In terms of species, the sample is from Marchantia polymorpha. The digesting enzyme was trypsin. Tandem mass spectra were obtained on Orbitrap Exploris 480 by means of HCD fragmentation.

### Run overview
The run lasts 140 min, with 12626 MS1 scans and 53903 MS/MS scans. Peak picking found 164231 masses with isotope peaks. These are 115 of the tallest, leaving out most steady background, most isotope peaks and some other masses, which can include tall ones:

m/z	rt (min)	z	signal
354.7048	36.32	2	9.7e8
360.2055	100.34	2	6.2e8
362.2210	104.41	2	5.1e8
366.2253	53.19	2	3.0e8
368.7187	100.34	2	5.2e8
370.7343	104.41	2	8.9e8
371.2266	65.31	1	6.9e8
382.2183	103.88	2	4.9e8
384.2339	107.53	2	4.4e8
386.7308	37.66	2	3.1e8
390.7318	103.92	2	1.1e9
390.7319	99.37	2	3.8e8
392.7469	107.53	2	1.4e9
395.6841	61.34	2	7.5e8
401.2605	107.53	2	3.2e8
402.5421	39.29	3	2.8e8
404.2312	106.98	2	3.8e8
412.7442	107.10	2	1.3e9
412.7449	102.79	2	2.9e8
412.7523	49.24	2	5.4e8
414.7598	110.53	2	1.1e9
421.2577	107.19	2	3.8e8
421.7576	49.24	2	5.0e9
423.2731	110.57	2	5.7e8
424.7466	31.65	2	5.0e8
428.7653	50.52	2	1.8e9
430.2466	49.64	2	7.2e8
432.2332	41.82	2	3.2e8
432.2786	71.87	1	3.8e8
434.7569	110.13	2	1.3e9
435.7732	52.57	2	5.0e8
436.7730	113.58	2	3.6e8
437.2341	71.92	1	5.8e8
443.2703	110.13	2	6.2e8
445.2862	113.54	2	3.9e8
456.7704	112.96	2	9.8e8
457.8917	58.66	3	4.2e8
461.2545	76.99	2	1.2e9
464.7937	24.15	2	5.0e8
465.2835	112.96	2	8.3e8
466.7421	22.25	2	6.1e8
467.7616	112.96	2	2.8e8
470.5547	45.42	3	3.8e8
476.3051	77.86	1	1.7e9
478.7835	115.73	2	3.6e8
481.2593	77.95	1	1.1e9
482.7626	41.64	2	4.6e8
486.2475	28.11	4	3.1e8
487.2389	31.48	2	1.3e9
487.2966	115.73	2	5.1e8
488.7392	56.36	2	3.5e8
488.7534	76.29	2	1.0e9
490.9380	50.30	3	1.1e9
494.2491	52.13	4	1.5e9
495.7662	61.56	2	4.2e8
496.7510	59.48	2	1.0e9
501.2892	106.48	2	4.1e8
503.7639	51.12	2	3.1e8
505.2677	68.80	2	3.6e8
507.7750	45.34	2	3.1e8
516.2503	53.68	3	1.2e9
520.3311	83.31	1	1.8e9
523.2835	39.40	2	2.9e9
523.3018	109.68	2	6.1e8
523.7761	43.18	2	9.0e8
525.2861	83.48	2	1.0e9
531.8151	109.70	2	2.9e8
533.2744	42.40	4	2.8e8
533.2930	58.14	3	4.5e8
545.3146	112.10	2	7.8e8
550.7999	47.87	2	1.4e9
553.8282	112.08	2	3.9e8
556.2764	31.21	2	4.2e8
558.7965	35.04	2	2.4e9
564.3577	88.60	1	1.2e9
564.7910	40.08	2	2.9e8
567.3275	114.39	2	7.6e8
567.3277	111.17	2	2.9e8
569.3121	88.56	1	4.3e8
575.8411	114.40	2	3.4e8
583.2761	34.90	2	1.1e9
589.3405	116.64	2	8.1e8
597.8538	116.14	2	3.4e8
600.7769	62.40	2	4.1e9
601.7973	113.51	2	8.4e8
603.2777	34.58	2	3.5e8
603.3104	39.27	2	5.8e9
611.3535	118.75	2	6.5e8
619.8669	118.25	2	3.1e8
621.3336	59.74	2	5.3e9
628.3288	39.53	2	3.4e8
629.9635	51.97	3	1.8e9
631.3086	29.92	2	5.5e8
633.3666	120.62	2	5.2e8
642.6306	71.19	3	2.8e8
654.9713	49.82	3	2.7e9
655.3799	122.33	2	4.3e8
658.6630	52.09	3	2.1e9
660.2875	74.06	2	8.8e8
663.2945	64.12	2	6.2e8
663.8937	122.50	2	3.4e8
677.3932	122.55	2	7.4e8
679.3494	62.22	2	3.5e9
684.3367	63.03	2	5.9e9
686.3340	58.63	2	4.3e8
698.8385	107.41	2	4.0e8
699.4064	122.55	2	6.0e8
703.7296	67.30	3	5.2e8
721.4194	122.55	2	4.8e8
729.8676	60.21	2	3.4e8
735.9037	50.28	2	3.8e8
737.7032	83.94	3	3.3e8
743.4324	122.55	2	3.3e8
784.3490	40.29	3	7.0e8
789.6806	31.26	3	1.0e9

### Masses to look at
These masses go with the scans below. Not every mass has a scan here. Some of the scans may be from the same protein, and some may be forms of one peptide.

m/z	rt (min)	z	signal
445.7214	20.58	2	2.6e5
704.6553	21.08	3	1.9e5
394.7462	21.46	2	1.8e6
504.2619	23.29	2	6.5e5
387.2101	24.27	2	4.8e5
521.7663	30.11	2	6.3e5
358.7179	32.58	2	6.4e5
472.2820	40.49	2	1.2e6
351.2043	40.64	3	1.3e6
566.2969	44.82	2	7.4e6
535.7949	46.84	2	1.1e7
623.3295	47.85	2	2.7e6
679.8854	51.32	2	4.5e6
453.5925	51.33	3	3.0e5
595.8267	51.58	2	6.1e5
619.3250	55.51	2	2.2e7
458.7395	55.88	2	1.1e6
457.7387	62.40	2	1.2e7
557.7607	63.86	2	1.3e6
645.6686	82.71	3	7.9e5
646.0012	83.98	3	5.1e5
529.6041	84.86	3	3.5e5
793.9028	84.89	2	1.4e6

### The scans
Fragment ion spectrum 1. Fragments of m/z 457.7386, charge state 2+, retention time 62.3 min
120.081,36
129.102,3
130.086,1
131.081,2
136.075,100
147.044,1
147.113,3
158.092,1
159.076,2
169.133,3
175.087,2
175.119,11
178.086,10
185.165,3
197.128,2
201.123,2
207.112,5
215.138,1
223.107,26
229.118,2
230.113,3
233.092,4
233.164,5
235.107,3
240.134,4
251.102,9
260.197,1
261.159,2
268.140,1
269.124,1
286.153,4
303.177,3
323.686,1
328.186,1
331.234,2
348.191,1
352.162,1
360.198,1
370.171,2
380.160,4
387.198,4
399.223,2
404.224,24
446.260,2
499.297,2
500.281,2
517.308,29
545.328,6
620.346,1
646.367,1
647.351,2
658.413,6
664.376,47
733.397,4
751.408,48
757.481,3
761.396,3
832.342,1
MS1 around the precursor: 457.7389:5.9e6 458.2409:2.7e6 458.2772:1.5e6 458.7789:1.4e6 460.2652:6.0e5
Peptide call: YSFLTQR - almost certain
Matched peaks: 120.081 imm F, 136.075 imm Y, 158.092 y1-NH3, 175.119 y1, 197.128 internal-LT-H2O, 207.112 internal-SF-CO, 215.138 internal-LT, 223.107 a2, 230.113 internal-TQ, 233.092 b2-H2O, 233.164 internal-FL-CO, 235.107 internal-SF, 251.102 b2, 261.159 internal-FL, 286.153 y2-NH3, 303.177 y2, 323.686 y5-H2O++, 348.191 internal-SFL, 370.171 a3, 380.160 b3-H2O, 387.198 y3-NH3, 404.224 y3, 499.297 y4-H2O, 500.281 y4-NH3, 517.308 y4, 646.367 y5-H2O, 647.351 y5-NH3, 664.376 y5, 733.397 y6-H2O, 751.408 y6
Likely interfering peptide: GTVIVDALK, 2+, precursor 458.28. Ions: 147.113 y1, 159.076 b2, 260.197 y2, 331.234 y3, 446.260 y4, 545.328 y5, 658.413 y6, 757.481 y7

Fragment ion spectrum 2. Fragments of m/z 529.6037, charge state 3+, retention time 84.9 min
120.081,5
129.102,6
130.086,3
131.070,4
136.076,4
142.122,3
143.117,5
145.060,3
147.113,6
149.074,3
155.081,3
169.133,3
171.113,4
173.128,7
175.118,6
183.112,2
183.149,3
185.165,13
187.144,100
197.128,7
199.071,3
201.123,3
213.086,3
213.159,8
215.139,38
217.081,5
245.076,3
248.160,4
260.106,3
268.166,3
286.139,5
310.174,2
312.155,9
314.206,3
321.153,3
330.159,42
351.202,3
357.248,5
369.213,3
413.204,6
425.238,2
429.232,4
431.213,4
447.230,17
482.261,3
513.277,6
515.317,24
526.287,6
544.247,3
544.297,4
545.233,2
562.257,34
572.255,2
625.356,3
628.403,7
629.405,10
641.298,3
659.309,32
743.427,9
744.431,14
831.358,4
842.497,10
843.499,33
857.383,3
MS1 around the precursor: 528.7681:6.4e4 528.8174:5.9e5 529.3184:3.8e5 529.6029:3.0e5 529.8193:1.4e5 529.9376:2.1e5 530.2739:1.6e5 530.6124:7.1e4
Peptide call: TLDTLVLGDPN(deam)GSAGR - almost certain
Matched peaks: 143.117 internal-LG-CO, 145.060 internal-GS, 171.113 internal-LG, 175.118 y1, 185.165 internal-LV-CO, 187.144 a2, 197.128 b2-H2O, 199.071 internal-DT-H2O, 213.086 internal-DP, 213.159 internal-LV, 215.139 b2, 217.081 internal-DT, 286.139 internal-LGD, 312.155 b3-H2O, 314.206 internal-TLV, 321.153 y7-H2O++, 330.159 y7++, 413.204 b4-H2O, 429.232 internal-DTLV, 431.213 b4, 447.230 y5, 526.287 b5-H2O, 544.247 y6-H2O, 544.297 b5, 545.233 y6-NH3, 562.257 y6, 625.356 b6-H2O, 641.298 y7-H2O, 659.309 y7, 831.358 y9

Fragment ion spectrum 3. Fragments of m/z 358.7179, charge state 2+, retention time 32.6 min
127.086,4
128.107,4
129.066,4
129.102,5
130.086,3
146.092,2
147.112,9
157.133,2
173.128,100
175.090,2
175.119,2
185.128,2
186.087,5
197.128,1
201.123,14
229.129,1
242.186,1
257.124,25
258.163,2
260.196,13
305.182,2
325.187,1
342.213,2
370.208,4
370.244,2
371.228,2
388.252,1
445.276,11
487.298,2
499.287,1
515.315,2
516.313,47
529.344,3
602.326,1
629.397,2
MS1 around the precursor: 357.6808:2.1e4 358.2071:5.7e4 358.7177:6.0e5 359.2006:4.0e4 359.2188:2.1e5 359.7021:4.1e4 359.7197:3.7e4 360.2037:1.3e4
Peptide call: SLAGQLK - almost certain
Matched peaks: 129.066 internal-AG, 129.102 y1-H2O, 130.086 y1-NH3, 147.112 y1, 157.133 internal-LA-CO, 173.128 a2, 185.128 internal-LA, 186.087 internal-GQ, 201.123 b2, 242.186 y2-H2O, 257.124 internal-AGQ, 260.196 y2, 370.208 internal-LAGQ, 370.244 y3-H2O, 371.228 y3-NH3, 388.252 y3, 445.276 y4, 499.287 y5-NH3, 516.313 y5, 629.397 y6

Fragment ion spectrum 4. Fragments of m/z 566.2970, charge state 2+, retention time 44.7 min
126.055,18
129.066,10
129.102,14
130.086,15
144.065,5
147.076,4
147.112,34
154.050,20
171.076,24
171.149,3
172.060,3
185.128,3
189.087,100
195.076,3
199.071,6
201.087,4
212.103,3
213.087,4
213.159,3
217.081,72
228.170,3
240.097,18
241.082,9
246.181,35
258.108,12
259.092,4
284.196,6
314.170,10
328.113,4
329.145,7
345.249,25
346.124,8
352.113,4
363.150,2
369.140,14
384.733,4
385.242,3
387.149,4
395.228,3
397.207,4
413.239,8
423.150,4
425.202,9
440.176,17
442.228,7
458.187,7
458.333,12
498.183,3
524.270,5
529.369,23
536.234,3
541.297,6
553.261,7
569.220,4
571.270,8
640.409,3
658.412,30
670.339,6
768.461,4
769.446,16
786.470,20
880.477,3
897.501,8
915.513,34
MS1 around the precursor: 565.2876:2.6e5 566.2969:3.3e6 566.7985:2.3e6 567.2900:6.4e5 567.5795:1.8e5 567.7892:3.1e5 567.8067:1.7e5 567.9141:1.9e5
Peptide call: SEEQEALVVK - almost certain
Matched peaks: 129.102 y1-H2O, 130.086 y1-NH3, 147.112 y1, 185.128 internal-AL, 189.087 a2, 199.071 b2-H2O, 201.087 internal-EA, 213.159 internal-LV, 217.081 b2, 228.170 y2-H2O, 240.097 internal-EQ-H2O, 241.082 internal-EE-H2O, 246.181 y2, 258.108 internal-EQ, 259.092 internal-EE, 284.196 internal-ALV, 314.170 internal-EAL, 328.113 b3-H2O, 329.145 internal-QEA, 345.249 y3, 346.124 b3, 369.140 internal-EEQ-H2O, 384.733 y7-H2O++, 387.149 internal-EEQ, 413.239 internal-EALV, 442.228 internal-QEAL, 458.187 internal-EQEA, 458.333 y4, 529.369 y5, 658.412 y6, 768.461 y7-H2O, 769.446 y7-NH3, 786.470 y7, 897.501 y8-H2O, 915.513 y8

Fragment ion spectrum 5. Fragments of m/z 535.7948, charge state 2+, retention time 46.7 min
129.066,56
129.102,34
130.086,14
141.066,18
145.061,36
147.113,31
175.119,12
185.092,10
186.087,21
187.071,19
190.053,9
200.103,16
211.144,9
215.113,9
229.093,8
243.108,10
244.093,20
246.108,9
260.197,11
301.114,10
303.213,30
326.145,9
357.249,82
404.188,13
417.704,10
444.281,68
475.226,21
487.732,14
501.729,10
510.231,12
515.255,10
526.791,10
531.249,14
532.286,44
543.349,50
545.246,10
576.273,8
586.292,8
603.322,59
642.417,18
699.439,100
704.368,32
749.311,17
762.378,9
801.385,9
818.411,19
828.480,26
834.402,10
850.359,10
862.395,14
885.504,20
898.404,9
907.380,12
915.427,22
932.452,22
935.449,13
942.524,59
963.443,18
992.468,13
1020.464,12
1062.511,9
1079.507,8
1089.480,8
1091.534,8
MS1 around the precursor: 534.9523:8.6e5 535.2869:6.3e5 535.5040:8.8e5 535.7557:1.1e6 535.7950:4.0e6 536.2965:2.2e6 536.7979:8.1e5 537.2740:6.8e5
Peptide call: GAGGEGVVSPLK - almost certain
Matched peaks: 129.066 b2, 129.102 y1-H2O, 130.086 y1-NH3, 147.113 y1, 185.092 internal-SP, 186.087 b3, 187.071 internal-GE, 211.144 internal-PL, 215.113 a4, 243.108 b4, 244.093 internal-GGE, 260.197 y2, 301.114 internal-GGEG, 357.249 y3, 444.281 y4, 510.231 b7-H2O, 526.791 p-H2O++, 543.349 y5, 642.417 y6, 699.439 y7, 828.480 y8, 885.504 y9, 942.524 y10

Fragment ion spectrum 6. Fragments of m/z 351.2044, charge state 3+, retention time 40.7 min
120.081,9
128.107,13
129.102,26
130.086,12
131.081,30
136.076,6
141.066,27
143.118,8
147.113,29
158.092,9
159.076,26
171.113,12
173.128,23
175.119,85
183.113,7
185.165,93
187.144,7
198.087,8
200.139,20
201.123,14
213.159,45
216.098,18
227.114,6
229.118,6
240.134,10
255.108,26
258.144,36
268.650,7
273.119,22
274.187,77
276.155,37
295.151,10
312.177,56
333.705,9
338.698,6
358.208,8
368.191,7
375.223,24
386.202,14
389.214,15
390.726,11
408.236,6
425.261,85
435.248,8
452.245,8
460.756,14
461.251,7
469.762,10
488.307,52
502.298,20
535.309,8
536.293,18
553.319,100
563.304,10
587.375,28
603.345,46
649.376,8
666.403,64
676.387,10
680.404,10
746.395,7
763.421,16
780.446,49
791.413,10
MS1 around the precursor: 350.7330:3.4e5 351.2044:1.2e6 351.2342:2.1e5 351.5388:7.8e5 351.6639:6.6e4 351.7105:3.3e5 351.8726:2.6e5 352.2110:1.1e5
Peptide call: IGTNLQLHR - almost certain
Matched peaks: 131.081 internal-GT-CO, 141.066 internal-GT-H2O, 143.118 a2, 158.092 y1-NH3, 159.076 internal-GT, 171.113 b2, 175.119 y1, 198.087 internal-TN-H2O, 216.098 internal-TN, 255.108 internal-GTN-H2O, 268.650 y4-NH3++, 273.119 internal-GTN, 295.151 y2-NH3, 312.177 y2, 333.705 y5++, 358.208 a4, 368.191 b4-H2O, 386.202 b4, 390.726 y6++, 408.236 y3-NH3, 425.261 y3, 460.756 y8-H2O++, 461.251 y8-NH3++, 469.762 y8++, 535.309 y4-H2O, 536.293 y4-NH3, 553.319 y4, 649.376 y5-NH3, 666.403 y5, 763.421 y6-NH3, 780.446 y6

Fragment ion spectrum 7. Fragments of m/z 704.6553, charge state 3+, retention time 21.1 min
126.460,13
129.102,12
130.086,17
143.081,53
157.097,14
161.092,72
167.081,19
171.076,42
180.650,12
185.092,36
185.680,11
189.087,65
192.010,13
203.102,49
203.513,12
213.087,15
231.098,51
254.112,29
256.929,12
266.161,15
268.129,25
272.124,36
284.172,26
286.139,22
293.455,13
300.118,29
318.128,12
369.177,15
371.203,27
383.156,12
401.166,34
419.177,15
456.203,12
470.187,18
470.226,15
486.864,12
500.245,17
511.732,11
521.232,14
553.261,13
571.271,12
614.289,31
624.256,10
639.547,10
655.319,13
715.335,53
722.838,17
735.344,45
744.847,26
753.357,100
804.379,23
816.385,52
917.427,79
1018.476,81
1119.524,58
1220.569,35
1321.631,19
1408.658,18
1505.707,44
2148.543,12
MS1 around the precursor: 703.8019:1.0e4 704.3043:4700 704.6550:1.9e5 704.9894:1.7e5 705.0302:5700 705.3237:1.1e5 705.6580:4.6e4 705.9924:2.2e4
Peptide call: TSTESTPSTTTTTTTNESHK - almost certain
Matched peaks: 129.102 y1-H2O, 130.086 y1-NH3, 157.097 internal-PS-CO, 161.092 a2, 167.081 internal-PS-H2O, 171.076 b2-H2O, 185.092 internal-PS, 189.087 b2, 203.102 internal-TT, 213.087 internal-TE-H2O, 231.098 internal-TE, 266.161 y2-H2O, 268.129 internal-STP-H2O, 272.124 b3-H2O, 284.172 y2, 286.139 internal-STP, 300.118 internal-STE-H2O, 318.128 internal-STE, 371.203 y3, 401.166 b4-H2O, 419.177 b4, 500.245 y4, 614.289 y5, 715.335 y6, 744.847 y14-NH3++, 753.357 y14++, 816.385 y7, 917.427 y8, 1018.476 y9, 1119.524 y10, 1220.569 y11, 1321.631 y12, 1408.658 y13, 1505.707 y14

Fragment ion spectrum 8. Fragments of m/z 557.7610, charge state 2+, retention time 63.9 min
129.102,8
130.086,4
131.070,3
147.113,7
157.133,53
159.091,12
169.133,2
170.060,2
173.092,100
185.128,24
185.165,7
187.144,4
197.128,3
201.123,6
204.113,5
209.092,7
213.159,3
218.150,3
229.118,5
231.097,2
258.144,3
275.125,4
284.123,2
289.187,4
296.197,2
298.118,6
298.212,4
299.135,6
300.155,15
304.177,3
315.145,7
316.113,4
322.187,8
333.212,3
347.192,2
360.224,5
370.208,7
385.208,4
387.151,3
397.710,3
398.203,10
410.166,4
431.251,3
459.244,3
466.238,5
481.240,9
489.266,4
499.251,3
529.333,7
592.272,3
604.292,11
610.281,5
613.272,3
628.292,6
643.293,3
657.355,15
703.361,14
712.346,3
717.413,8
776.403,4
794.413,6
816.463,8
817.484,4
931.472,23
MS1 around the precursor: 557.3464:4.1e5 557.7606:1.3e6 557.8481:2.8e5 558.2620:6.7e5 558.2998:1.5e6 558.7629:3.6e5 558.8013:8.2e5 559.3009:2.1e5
Peptide call: unknown
Part of the spectrum fits: AIDLVDEAAAK, 2+, precursor 558.30. Ions: 147.113 y1, 185.128 b2, 218.150 y2, 289.187 y3, 300.155 b3, 360.224 y4, 489.266 y5, 604.292 y6, 703.361 y7, 931.472 y9

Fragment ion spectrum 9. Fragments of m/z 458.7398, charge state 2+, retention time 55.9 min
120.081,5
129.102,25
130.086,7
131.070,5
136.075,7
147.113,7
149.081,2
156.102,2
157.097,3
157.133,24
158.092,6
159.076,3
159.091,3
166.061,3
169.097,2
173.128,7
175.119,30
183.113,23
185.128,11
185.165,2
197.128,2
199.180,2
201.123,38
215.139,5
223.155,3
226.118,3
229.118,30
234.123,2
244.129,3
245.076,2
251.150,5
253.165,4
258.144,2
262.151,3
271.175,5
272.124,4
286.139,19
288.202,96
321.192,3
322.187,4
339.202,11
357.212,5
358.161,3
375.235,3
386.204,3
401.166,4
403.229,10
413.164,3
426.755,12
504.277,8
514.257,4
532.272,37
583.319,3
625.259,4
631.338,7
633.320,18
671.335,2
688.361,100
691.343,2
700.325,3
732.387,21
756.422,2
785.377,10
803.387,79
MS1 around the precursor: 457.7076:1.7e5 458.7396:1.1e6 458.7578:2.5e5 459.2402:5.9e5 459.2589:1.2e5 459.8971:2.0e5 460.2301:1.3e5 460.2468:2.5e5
Peptide call: LDGVEDLR - almost certain
Matched peaks: 129.102 internal-GV-CO, 157.097 internal-GV, 158.092 y1-NH3, 175.119 y1, 201.123 a2, 229.118 b2, 245.076 internal-ED, 258.144 a3, 271.175 y2-NH3, 272.124 internal-DGV, 286.139 b3, 288.202 y2, 358.161 internal-EDL, 386.204 y3-NH3, 401.166 internal-DGVE, 403.229 y3, 532.272 y4, 631.338 y5, 671.335 y6-NH3, 688.361 y6, 785.377 y7-H2O, 803.387 y7

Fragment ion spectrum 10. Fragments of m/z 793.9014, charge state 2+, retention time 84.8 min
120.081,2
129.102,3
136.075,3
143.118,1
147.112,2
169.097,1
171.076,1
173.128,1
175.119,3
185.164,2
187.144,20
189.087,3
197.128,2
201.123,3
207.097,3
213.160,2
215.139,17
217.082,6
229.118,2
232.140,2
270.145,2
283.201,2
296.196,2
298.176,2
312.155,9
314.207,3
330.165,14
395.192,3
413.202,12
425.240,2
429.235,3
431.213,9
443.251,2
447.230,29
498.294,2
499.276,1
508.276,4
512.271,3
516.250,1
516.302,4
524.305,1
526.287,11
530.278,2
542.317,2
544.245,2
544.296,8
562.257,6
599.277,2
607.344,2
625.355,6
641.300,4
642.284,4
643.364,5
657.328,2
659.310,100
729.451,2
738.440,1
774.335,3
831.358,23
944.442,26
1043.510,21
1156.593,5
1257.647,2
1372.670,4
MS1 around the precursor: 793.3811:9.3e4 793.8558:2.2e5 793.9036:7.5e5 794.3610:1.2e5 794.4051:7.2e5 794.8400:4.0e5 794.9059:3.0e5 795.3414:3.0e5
The same neutral mass as scan 2, at another charge and at about the same time. The peaks in common include that scan's b2, b4, b5, y1, y5, y6, y7 and y9.
Peptide call: TLDTLVLGDPN(deam)GSAGR - almost certain
Matched peaks: 175.119 y1, 185.164 internal-LV-CO, 187.144 a2, 189.087 internal-DT-CO, 197.128 b2-H2O, 201.123 internal-LD-CO, 213.160 internal-LV, 215.139 b2, 217.082 internal-DT, 229.118 internal-LD, 232.140 y2, 296.196 internal-TLV-H2O, 312.155 b3-H2O, 314.207 internal-TLV, 330.165 b3, 413.202 b4-H2O, 429.235 internal-DTLV, 431.213 b4, 443.251 internal-LDTL, 447.230 y5, 516.302 a5, 526.287 b5-H2O, 544.245 y6-H2O, 544.296 b5, 562.257 y6, 625.355 b6-H2O, 641.300 y7-H2O, 642.284 y7-NH3, 643.364 b6, 659.310 y7, 738.440 b7-H2O, 774.335 y8, 831.358 y9, 944.442 y10, 1043.510 y11, 1156.593 y12, 1257.647 y13, 1372.670 y14

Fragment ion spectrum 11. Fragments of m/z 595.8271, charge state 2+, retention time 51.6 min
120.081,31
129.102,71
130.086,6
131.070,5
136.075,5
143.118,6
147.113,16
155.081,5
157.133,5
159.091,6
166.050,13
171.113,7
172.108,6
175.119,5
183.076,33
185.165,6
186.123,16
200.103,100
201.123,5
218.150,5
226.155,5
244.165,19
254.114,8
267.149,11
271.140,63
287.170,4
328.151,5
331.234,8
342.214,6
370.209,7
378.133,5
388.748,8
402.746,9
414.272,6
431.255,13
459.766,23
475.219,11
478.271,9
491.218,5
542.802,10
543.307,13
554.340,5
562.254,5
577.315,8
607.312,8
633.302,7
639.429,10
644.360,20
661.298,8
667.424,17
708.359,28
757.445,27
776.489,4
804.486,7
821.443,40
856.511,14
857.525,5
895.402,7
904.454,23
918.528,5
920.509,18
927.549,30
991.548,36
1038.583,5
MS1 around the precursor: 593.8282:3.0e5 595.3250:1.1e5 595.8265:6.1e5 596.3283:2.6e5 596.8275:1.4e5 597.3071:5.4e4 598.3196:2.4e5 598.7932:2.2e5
Peptide call: AQAVITEM(ox)LAK - almost certain
Matched peaks: 129.102 y1-H2O, 130.086 y1-NH3, 143.118 internal-AV-CO, 147.113 y1, 171.113 internal-AV, 172.108 a2, 183.076 b2-NH3, 200.103 b2, 201.123 y2-NH3, 218.150 y2, 254.114 b3-NH3, 271.140 b3, 331.234 y3, 342.214 a4, 370.209 b4, 378.133 internal-TEM(ox), 414.272 y4-CH4SO, 478.271 y4, 491.218 internal-ITEM(ox), 607.312 y5, 644.360 y6-CH4SO, 708.359 y6, 757.445 y7-CH4SO, 821.443 y7, 856.511 y8-CH4SO, 920.509 y8, 927.549 y9-CH4SO, 991.548 y9

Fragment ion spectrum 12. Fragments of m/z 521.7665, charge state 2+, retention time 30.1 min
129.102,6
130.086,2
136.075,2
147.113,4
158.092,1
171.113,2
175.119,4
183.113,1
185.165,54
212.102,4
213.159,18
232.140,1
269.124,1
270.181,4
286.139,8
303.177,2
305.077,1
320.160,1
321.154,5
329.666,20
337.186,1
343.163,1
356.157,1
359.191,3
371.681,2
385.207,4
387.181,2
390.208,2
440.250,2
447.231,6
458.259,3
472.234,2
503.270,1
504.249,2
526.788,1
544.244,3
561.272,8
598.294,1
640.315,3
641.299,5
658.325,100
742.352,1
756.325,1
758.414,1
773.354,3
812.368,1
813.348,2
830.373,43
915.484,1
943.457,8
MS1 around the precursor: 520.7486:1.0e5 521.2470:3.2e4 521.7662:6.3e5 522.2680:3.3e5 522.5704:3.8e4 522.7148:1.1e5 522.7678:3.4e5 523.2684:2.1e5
Relative to scan 10, this peptide measures about 544.27 Da lighter. The peaks in common include scan 10's y1, y2 and y5.
Peptide call: VLGDPNGSAGR - almost certain
Matched peaks: 158.092 y1-NH3, 171.113 internal-LG, 175.119 y1, 185.165 a2, 212.102 internal-PN, 213.159 b2, 232.140 y2, 269.124 internal-PNG, 270.181 b3, 286.139 internal-LGD, 303.177 y3, 321.154 y7-NH3++, 329.666 y7++, 356.157 internal-PNGS, 385.207 b4, 387.181 y8++, 390.208 y4, 447.231 y5, 472.234 y10++, 544.244 y6-NH3, 561.272 y6, 640.315 y7-H2O, 641.299 y7-NH3, 658.325 y7, 756.325 y8-NH3, 773.354 y8, 812.368 y9-H2O, 813.348 y9-NH3, 830.373 y9, 943.457 y10

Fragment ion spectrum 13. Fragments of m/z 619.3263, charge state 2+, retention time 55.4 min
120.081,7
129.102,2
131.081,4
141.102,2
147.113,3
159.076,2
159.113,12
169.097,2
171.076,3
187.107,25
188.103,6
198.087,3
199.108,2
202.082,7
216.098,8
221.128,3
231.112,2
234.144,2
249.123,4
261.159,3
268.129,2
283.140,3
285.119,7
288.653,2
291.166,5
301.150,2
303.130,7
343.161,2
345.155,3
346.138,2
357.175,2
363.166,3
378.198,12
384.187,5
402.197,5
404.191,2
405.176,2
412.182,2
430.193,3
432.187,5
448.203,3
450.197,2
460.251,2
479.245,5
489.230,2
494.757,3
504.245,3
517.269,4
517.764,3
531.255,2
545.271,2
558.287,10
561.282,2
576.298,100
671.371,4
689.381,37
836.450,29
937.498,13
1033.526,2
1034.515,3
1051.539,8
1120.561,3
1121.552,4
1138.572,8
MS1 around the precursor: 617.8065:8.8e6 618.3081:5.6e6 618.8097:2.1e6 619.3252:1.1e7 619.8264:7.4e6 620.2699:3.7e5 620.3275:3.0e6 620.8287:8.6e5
Peptide call: VSNTFLPTSGSK - almost certain
Matched peaks: 120.081 imm F, 129.102 y1-H2O, 147.113 y1, 159.113 a2, 169.097 b2-H2O, 187.107 b2, 188.103 internal-NT-CO, 198.087 internal-NT-H2O, 199.108 internal-PT, 202.082 internal-SN, 216.098 internal-NT, 221.128 internal-TF-CO, 231.112 internal-TF-H2O, 234.144 y2, 249.123 internal-TF, 261.159 internal-FL, 283.140 b3-H2O, 285.119 internal-SNT-H2O, 288.653 y6++, 291.166 y3, 301.150 b3, 303.130 internal-SNT, 343.161 internal-PTSG, 345.155 internal-NTF-H2O, 363.166 internal-NTF, 378.198 y4, 384.187 b4-H2O, 402.197 b4, 430.193 internal-PTSGS, 450.197 internal-SNTF, 460.251 y9-H2O++, 479.245 y5, 517.269 y10-H2O++, 517.764 y10-NH3++, 531.255 b5-H2O, 558.287 y6-H2O, 576.298 y6, 671.371 y7-H2O, 689.381 y7, 836.450 y8, 937.498 y9, 1033.526 y10-H2O, 1034.515 y10-NH3, 1051.539 y10, 1120.561 y11-H2O, 1121.552 y11-NH3, 1138.572 y11

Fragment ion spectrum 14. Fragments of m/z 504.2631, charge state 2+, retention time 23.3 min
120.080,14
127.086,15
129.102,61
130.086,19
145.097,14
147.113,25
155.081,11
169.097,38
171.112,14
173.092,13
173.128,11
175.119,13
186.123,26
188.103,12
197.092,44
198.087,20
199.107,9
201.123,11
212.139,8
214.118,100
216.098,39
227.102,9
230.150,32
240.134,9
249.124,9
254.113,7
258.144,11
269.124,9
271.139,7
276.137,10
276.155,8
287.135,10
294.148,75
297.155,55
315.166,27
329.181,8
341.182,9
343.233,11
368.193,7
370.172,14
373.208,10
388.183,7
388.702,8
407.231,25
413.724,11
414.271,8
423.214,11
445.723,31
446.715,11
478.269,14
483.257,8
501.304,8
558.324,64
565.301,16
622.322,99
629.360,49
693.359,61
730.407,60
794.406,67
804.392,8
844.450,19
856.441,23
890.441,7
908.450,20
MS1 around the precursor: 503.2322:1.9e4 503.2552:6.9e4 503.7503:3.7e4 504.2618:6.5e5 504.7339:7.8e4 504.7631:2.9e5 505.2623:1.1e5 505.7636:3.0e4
Peptide call: VNTAGSAIM(ox)K - almost certain
Matched peaks: 129.102 y1-H2O, 130.086 y1-NH3, 145.097 internal-TA-CO, 147.113 y1, 155.081 internal-TA-H2O, 173.092 internal-TA, 186.123 a2, 188.103 internal-NT-CO, 197.092 b2-NH3, 198.087 internal-NT-H2O, 214.118 b2, 216.098 internal-NT, 230.150 y2-CH4SO, 269.124 internal-NTA-H2O, 276.137 y2-H2O, 287.135 internal-NTA, 294.148 y2, 297.155 b3-H2O, 315.166 b3, 329.181 internal-GSAI, 343.233 y3-CH4SO, 368.193 b4-H2O, 388.702 y8-H2O++, 407.231 y3, 414.271 y4-CH4SO, 445.723 y9-H2O++, 478.269 y4, 501.304 y5-CH4SO, 558.324 y6-CH4SO, 565.301 y5, 622.322 y6, 629.360 y7-CH4SO, 693.359 y7, 730.407 y8-CH4SO, 794.406 y8, 844.450 y9-CH4SO, 890.441 y9-H2O, 908.450 y9

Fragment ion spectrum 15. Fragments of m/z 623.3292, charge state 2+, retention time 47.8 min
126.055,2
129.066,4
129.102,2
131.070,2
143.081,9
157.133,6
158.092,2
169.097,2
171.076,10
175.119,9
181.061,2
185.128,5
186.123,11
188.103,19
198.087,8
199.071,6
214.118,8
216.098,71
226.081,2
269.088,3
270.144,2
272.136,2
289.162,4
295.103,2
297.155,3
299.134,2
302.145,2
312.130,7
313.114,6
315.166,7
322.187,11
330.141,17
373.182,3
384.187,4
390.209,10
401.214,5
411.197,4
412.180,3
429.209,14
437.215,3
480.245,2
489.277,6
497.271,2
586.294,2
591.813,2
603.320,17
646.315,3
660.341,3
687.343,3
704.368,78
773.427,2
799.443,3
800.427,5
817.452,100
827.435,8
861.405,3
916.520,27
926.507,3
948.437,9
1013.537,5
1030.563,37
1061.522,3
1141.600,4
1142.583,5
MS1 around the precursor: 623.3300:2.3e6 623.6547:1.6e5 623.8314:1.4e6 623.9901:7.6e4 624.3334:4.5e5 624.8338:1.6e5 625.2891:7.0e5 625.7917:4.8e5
Peptide call: NTNVITNVTNR - almost certain
Matched peaks: 158.092 y1-NH3, 175.119 y1, 186.123 internal-NV-CO, 188.103 a2, 198.087 b2-H2O, 199.071 b2-NH3, 214.118 internal-NV, 216.098 b2, 272.136 y2-NH3, 289.162 y2, 297.155 internal-TNV-H2O, 302.145 a3, 312.130 b3-H2O, 313.114 b3-NH3, 315.166 internal-TNV, 330.141 b3, 373.182 y3-NH3, 390.209 y3, 401.214 a4, 411.197 b4-H2O, 412.180 b4-NH3, 429.209 b4, 489.277 y4, 586.294 y5-NH3, 603.320 y5, 687.343 y6-NH3, 704.368 y6, 799.443 y7-H2O, 800.427 y7-NH3, 817.452 y7, 916.520 y8, 1013.537 y9-NH3, 1030.563 y9

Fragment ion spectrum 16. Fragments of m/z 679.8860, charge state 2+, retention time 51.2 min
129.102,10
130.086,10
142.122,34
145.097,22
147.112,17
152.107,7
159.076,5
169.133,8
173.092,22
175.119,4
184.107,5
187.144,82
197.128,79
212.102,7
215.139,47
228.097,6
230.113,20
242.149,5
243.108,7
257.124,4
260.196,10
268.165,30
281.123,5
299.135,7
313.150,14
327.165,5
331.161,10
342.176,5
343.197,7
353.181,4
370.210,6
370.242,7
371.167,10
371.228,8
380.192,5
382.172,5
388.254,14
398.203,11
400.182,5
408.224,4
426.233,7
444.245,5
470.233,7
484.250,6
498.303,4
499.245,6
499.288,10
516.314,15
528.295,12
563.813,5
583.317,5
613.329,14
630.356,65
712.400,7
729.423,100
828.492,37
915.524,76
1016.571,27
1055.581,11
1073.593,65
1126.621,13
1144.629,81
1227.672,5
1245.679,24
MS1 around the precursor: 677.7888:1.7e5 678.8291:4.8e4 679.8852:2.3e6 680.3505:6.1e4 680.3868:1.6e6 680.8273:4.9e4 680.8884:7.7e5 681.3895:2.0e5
Peptide call: ITAGTSVVNQQLK - almost certain
Matched peaks: 129.102 y1-H2O, 130.086 y1-NH3, 145.097 internal-TA-CO, 147.112 y1, 159.076 internal-GT, 173.092 internal-TA, 187.144 a2, 197.128 b2-H2O, 212.102 internal-TAG-H2O, 215.139 b2, 230.113 internal-TAG, 242.149 internal-QL, 243.108 internal-NQ, 257.124 internal-QQ, 260.196 y2, 268.165 b3-H2O, 331.161 internal-TAGT, 342.176 internal-VNQ, 343.197 b4, 370.210 internal-QQL, 370.242 y3-H2O, 371.167 internal-NQQ, 371.228 y3-NH3, 388.254 y3, 426.233 b5-H2O, 444.245 b5, 470.233 internal-VNQQ, 484.250 internal-NQQL, 498.303 y4-H2O, 499.288 y4-NH3, 516.314 y4, 528.295 y10-H2O++, 563.813 y11-H2O++, 613.329 y5-NH3, 712.400 y6-NH3, 828.492 y7, 915.524 y8, 1016.571 y9, 1055.581 y10-H2O, 1073.593 y10, 1126.621 y11-H2O, 1144.629 y11, 1227.672 y12-H2O, 1245.679 y12

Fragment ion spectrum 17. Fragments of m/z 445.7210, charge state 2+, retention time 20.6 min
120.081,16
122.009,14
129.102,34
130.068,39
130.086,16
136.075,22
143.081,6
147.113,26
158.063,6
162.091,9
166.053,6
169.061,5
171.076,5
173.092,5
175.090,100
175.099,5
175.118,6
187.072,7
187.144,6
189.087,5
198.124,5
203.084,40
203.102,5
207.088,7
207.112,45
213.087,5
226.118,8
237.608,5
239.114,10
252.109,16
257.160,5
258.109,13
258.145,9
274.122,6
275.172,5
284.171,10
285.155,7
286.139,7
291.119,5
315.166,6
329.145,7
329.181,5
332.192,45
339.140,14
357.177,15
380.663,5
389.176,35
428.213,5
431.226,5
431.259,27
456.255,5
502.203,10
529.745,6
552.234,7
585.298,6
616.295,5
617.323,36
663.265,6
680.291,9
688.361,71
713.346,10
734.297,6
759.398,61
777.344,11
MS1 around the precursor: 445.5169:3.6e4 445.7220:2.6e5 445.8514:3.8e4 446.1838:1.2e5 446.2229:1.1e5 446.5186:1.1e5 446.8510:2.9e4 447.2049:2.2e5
Peptide call: MAAGEVGQK - almost certain
Matched peaks: 129.102 y1-H2O, 130.086 y1-NH3, 143.081 internal-AA, 147.113 y1, 169.061 internal-GE-H2O, 175.090 a2, 187.072 internal-GE, 203.084 b2, 257.160 y2-H2O, 258.109 internal-AGE, 258.145 y2-NH3, 274.122 b3, 275.172 y2, 285.155 internal-VGQ, 286.139 internal-GEV, 315.166 y3-NH3, 329.145 internal-AAGE, 332.192 y3, 357.177 internal-AGEV, 431.259 y4, 617.323 y6, 688.361 y7, 759.398 y8

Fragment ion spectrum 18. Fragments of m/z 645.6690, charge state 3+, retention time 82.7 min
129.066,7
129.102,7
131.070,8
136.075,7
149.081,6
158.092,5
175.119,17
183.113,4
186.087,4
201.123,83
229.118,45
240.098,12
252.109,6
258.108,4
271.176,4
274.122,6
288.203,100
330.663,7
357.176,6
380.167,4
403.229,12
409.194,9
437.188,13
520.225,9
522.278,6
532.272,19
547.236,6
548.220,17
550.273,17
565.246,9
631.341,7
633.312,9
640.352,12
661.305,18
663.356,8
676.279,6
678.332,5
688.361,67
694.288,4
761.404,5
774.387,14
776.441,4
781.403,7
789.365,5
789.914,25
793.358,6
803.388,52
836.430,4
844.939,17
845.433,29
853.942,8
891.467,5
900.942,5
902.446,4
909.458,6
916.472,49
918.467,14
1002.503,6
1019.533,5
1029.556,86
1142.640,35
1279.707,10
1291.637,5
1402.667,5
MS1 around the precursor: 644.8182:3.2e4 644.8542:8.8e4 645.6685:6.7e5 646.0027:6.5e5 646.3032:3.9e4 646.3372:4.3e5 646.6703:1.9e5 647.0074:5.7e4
Against scan 9, the neutral mass is about 1018.52 Da heavier. Shared peaks include that scan's y1, y2, y3, y4, y5, y6 and y7.
Peptide call: VEQGGANHILLDGVEDLR - almost certain
Matched peaks: 129.066 internal-GA, 158.092 y1-NH3, 175.119 y1, 186.087 internal-QG, 201.123 a2, 229.118 b2, 240.098 internal-EQ-H2O, 252.109 internal-NH, 258.108 internal-EQ, 271.176 y2-NH3, 288.203 y2, 357.176 b3, 380.167 internal-GANH, 403.229 y3, 532.272 y4, 631.341 y5, 640.352 y11++, 688.361 y6, 761.404 y14++, 781.403 y15-NH3++, 789.914 y15++, 793.358 b8, 803.388 y7, 844.939 y16-H2O++, 845.433 y16-NH3++, 853.942 y16++, 909.458 y17-H2O++, 916.472 y8, 918.467 y17++, 1002.503 b10-NH3, 1019.533 b10, 1029.556 y9, 1142.640 y10, 1279.707 y11

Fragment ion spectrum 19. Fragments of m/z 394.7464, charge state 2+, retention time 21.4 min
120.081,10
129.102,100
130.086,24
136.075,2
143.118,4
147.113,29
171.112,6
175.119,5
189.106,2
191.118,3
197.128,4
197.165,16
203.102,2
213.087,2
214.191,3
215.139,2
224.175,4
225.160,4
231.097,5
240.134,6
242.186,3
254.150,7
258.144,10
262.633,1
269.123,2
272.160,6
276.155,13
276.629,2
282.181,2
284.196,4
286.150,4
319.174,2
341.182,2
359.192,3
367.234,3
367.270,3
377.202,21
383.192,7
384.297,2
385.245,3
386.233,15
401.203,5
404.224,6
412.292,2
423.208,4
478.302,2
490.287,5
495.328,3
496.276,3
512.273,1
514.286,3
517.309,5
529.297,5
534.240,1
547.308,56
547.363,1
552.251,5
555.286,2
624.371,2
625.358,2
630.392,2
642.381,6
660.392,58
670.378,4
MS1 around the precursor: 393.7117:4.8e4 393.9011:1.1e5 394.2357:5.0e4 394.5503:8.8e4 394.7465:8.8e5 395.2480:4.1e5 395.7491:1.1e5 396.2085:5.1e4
Peptide call: KLGLTEK - almost certain
Matched peaks: 129.102 y1-H2O, 130.086 y1-NH3, 143.118 internal-LG-CO, 147.113 y1, 171.112 internal-LG, 197.128 internal-LT-H2O, 203.102 internal-TE-CO, 213.087 internal-TE-H2O, 214.191 a2, 215.139 internal-LT, 224.175 b2-H2O, 225.160 b2-NH3, 231.097 internal-TE, 242.186 b2, 254.150 internal-GLT-H2O, 258.144 y2-H2O, 272.160 internal-GLT, 276.155 y2, 282.181 b3-NH3, 284.196 internal-LGL, 359.192 y3-H2O, 377.202 y3, 384.297 a4, 385.245 internal-LGLT, 386.233 p-NH3++, 401.203 internal-GLTE, 412.292 b4, 490.287 y4, 495.328 b5-H2O, 529.297 y5-H2O, 547.308 y5, 624.371 b6-H2O, 625.358 b6-NH3, 642.381 b6, 660.392 y6

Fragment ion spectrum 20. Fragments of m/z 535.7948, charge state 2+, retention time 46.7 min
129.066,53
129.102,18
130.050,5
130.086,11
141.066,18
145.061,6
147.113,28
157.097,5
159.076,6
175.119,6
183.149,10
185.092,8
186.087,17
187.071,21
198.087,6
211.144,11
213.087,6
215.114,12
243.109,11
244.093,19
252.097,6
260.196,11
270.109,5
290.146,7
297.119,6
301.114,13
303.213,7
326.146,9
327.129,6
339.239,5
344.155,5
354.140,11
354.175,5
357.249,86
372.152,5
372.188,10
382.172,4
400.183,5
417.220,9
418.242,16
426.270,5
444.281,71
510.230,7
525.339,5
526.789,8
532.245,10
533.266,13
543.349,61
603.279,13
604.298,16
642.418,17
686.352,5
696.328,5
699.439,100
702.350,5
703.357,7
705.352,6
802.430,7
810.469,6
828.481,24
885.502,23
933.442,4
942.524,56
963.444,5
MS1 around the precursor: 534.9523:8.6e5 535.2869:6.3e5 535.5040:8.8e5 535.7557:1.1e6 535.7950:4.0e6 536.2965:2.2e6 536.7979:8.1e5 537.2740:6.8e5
The same precursor as scan 5 and at about the same time. Shared peaks include scan 5's y3, y4, y5, y6, y7, y8, y9 and y10.
Peptide call: GAGGEGVVSPLK - almost certain
Matched peaks: 129.066 b2, 129.102 y1-H2O, 130.086 y1-NH3, 147.113 y1, 157.097 internal-GV, 159.076 internal-GE-CO, 183.149 internal-PL-CO, 185.092 internal-SP, 186.087 b3, 187.071 internal-GE, 211.144 internal-PL, 215.114 a4, 243.109 b4, 244.093 internal-GGE, 260.196 y2, 301.114 internal-GGEG, 339.239 y3-H2O, 344.155 a5, 354.140 b5-H2O, 357.249 y3, 372.152 b5, 426.270 y4-H2O, 444.281 y4, 510.230 b7-H2O, 525.339 y5-H2O, 526.789 p-H2O++, 543.349 y5, 642.418 y6, 696.328 b9-H2O, 699.439 y7, 810.469 y8-H2O, 828.481 y8, 885.502 y9, 942.524 y10

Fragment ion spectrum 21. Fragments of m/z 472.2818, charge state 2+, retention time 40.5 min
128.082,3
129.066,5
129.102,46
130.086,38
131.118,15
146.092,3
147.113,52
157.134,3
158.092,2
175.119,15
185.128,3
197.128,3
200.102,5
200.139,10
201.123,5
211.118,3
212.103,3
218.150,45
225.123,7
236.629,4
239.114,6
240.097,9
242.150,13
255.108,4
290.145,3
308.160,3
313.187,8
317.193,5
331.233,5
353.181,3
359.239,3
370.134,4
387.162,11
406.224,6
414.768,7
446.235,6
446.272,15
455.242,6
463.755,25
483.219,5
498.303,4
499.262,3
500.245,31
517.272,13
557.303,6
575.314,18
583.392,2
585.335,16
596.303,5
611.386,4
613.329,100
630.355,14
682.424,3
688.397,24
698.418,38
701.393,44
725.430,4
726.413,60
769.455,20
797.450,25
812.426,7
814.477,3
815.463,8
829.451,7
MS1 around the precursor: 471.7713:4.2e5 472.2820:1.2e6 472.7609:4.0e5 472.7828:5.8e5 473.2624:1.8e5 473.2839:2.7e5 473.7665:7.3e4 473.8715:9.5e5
Peptide call: DRDILIAK - almost certain
Matched peaks: 129.102 y1-H2O, 130.086 y1-NH3, 147.113 y1, 157.134 internal-IA-CO, 185.128 internal-IA, 200.139 y2-H2O, 201.123 y2-NH3, 218.150 y2, 255.108 b2-NH3, 331.233 y3, 370.134 b3-NH3, 387.162 b3, 414.768 y7++, 483.219 b4-NH3, 498.303 internal-RDIL, 500.245 b4, 585.335 a5, 596.303 b5-NH3, 613.329 b5, 698.418 a6, 726.413 b6, 769.455 a7, 797.450 b7

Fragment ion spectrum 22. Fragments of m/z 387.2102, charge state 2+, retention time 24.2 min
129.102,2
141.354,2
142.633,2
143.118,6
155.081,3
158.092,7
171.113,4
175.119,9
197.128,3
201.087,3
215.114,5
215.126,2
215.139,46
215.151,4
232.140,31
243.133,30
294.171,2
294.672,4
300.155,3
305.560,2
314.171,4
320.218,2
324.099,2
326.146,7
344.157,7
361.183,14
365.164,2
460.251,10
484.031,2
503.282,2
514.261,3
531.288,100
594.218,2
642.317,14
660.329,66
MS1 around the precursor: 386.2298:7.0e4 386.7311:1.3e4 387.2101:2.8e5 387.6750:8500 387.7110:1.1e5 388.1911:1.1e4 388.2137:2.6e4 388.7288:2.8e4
Peptide call: IEAVEGR - highly likely
Matched peaks: 143.118 internal-AV-CO, 158.092 y1-NH3, 171.113 internal-AV, 175.119 y1, 201.087 internal-EA, 215.114 y2-NH3, 215.139 a2, 232.140 y2, 243.133 b2, 300.155 internal-EAV, 314.171 b3, 344.157 y3-NH3, 361.183 y3, 460.251 y4, 514.261 y5-NH3, 531.288 y5, 642.317 y6-H2O, 660.329 y6

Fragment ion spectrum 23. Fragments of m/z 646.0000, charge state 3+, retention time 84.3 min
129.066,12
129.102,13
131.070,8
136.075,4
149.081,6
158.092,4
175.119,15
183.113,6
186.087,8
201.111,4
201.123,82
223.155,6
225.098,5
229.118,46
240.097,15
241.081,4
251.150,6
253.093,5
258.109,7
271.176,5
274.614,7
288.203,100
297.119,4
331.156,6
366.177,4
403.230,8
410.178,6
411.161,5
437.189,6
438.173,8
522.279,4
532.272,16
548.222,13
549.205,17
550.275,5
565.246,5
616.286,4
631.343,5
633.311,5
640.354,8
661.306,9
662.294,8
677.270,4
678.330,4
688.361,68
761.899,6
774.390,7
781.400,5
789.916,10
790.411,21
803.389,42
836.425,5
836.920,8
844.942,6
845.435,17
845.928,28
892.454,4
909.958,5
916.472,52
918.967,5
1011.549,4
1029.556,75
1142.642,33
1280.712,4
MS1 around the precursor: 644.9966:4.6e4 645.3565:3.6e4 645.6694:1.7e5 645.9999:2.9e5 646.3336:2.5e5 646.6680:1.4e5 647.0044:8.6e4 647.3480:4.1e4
Against scan 18, the neutral mass is about 0.99 Da heavier. Shared peaks include scan 18's y4, y5, y6, y7, y8, y9, y10 and y11++. Shifted by that mass, divided by the ion's charge: scan 18's y14++ to 761.899, y15++ to 790.411.
Peptide call: VEQGGAN(deam)HILLDGVEDLR - more likely than not; VEQGGANHILLDGVEDLR selected as M+1 - less likely
The extra dalton could be deamidation or an isotope peak.
Matched peaks (best match): 129.066 internal-GA, 158.092 y1-NH3, 175.119 y1, 186.087 internal-QG, 201.123 a2, 223.155 internal-HI-CO, 225.098 internal-N(deam)H-CO, 229.118 b2, 240.097 internal-EQ-H2O, 251.150 internal-HI, 253.093 internal-N(deam)H, 258.109 internal-EQ, 271.176 y2-NH3, 288.203 y2, 366.177 internal-N(deam)HI, 403.230 y3, 532.272 y4, 631.343 y5, 640.354 y11++, 688.361 y6, 761.899 y14++, 781.400 y15-H2O++, 790.411 y15++, 803.389 y7, 845.435 y16-H2O++, 845.928 y16-NH3++, 909.958 y17-H2O++, 916.472 y8, 1011.549 y9-H2O, 1029.556 y9, 1142.642 y10

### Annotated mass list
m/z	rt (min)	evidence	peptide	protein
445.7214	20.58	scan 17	MAAGEVGQK	RRM domain-containing protein (A0A176WQD7)
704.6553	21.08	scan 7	TSTESTPSTTTTTTTNESHK	polyribonucleotide nucleotidyltransferase (A0A176VPF2)
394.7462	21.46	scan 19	KLGLTEK	RRM domain-containing protein (A0A176WQD7)
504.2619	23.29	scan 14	VNTAGSAIM(ox)K	RRM domain-containing protein (A0A176WQD7)
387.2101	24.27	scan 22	IEAVEGR	Plant synaptotagmin (A0AAF6BBM6)
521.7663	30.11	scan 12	VLGDPNGSAGR	protein-serine/threonine phosphatase (A0A176W3E7)
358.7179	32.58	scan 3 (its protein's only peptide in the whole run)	SLAGQLK	O-fucosyltransferase family protein (A0A176VY78) (rests on one peptide)
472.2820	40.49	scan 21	DRDILIAK	Plant synaptotagmin (A0AAF6BBM6)
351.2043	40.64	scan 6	IGTNLQLHR	protein-serine/threonine phosphatase (A0A176W3E7)
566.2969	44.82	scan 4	SEEQEALVVK	protein-serine/threonine phosphatase (A0A176W3E7)
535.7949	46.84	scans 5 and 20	GAGGEGVVSPLK	protein-serine/threonine phosphatase (A0A176W3E7)
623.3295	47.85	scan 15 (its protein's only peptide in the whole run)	NTNVITNVTNR	Uncharacterized protein (A0A176VFA8) (rests on one peptide)
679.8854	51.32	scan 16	ITAGTSVVNQQLK	RRM domain-containing protein (A0A176WQD7)
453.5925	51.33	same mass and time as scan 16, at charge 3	ITAGTSVVNQQLK	RRM domain-containing protein (A0A176WQD7)
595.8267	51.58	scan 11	AQAVITEM(ox)LAK	RRM domain-containing protein (A0A176WQD7)
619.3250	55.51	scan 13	VSNTFLPTSGSK	protein-serine/threonine phosphatase (A0A176W3E7)
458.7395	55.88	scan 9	LDGVEDLR	protein-serine/threonine phosphatase (A0A176W3E7)
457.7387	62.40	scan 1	YSFLTQR	protein-serine/threonine phosphatase (A0A176W3E7)
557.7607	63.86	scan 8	unknown	-
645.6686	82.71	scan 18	VEQGGANHILLDGVEDLR	protein-serine/threonine phosphatase (A0A176W3E7)
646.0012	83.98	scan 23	VEQGGAN(deam)HILLDGVEDLR (uncertain)	protein-serine/threonine phosphatase (A0A176W3E7)
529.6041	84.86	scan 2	TLDTLVLGDPN(deam)GSAGR	protein-serine/threonine phosphatase (A0A176W3E7)
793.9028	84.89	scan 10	TLDTLVLGDPN(deam)GSAGR	protein-serine/threonine phosphatase (A0A176W3E7)

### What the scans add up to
- Scans 1, 2, 4, 5, 6, 9, 10, 12, 13, 18, 20 and 23: 9 peptides of protein-serine/threonine phosphatase (AXG93_2779s1160, A0A176W3E7). These scans cover residues 207-218, 231-237, 311-319, 555-564 and 567-612 of its 682 residues.
- Scans 11, 14, 16, 17 and 19: 5 peptides of RRM domain-containing protein (AXG93_2528s1180, A0A176WQD7). These scans cover residues 226-236, 271-290, 313-322 and 342-350 of its 431 residues.
- Scans 21 and 22: 2 peptides of Plant synaptotagmin (Mp_4g19570, A0AAF6BBM6). These scans cover residues 493-499 and 831-838 of its 850 residues.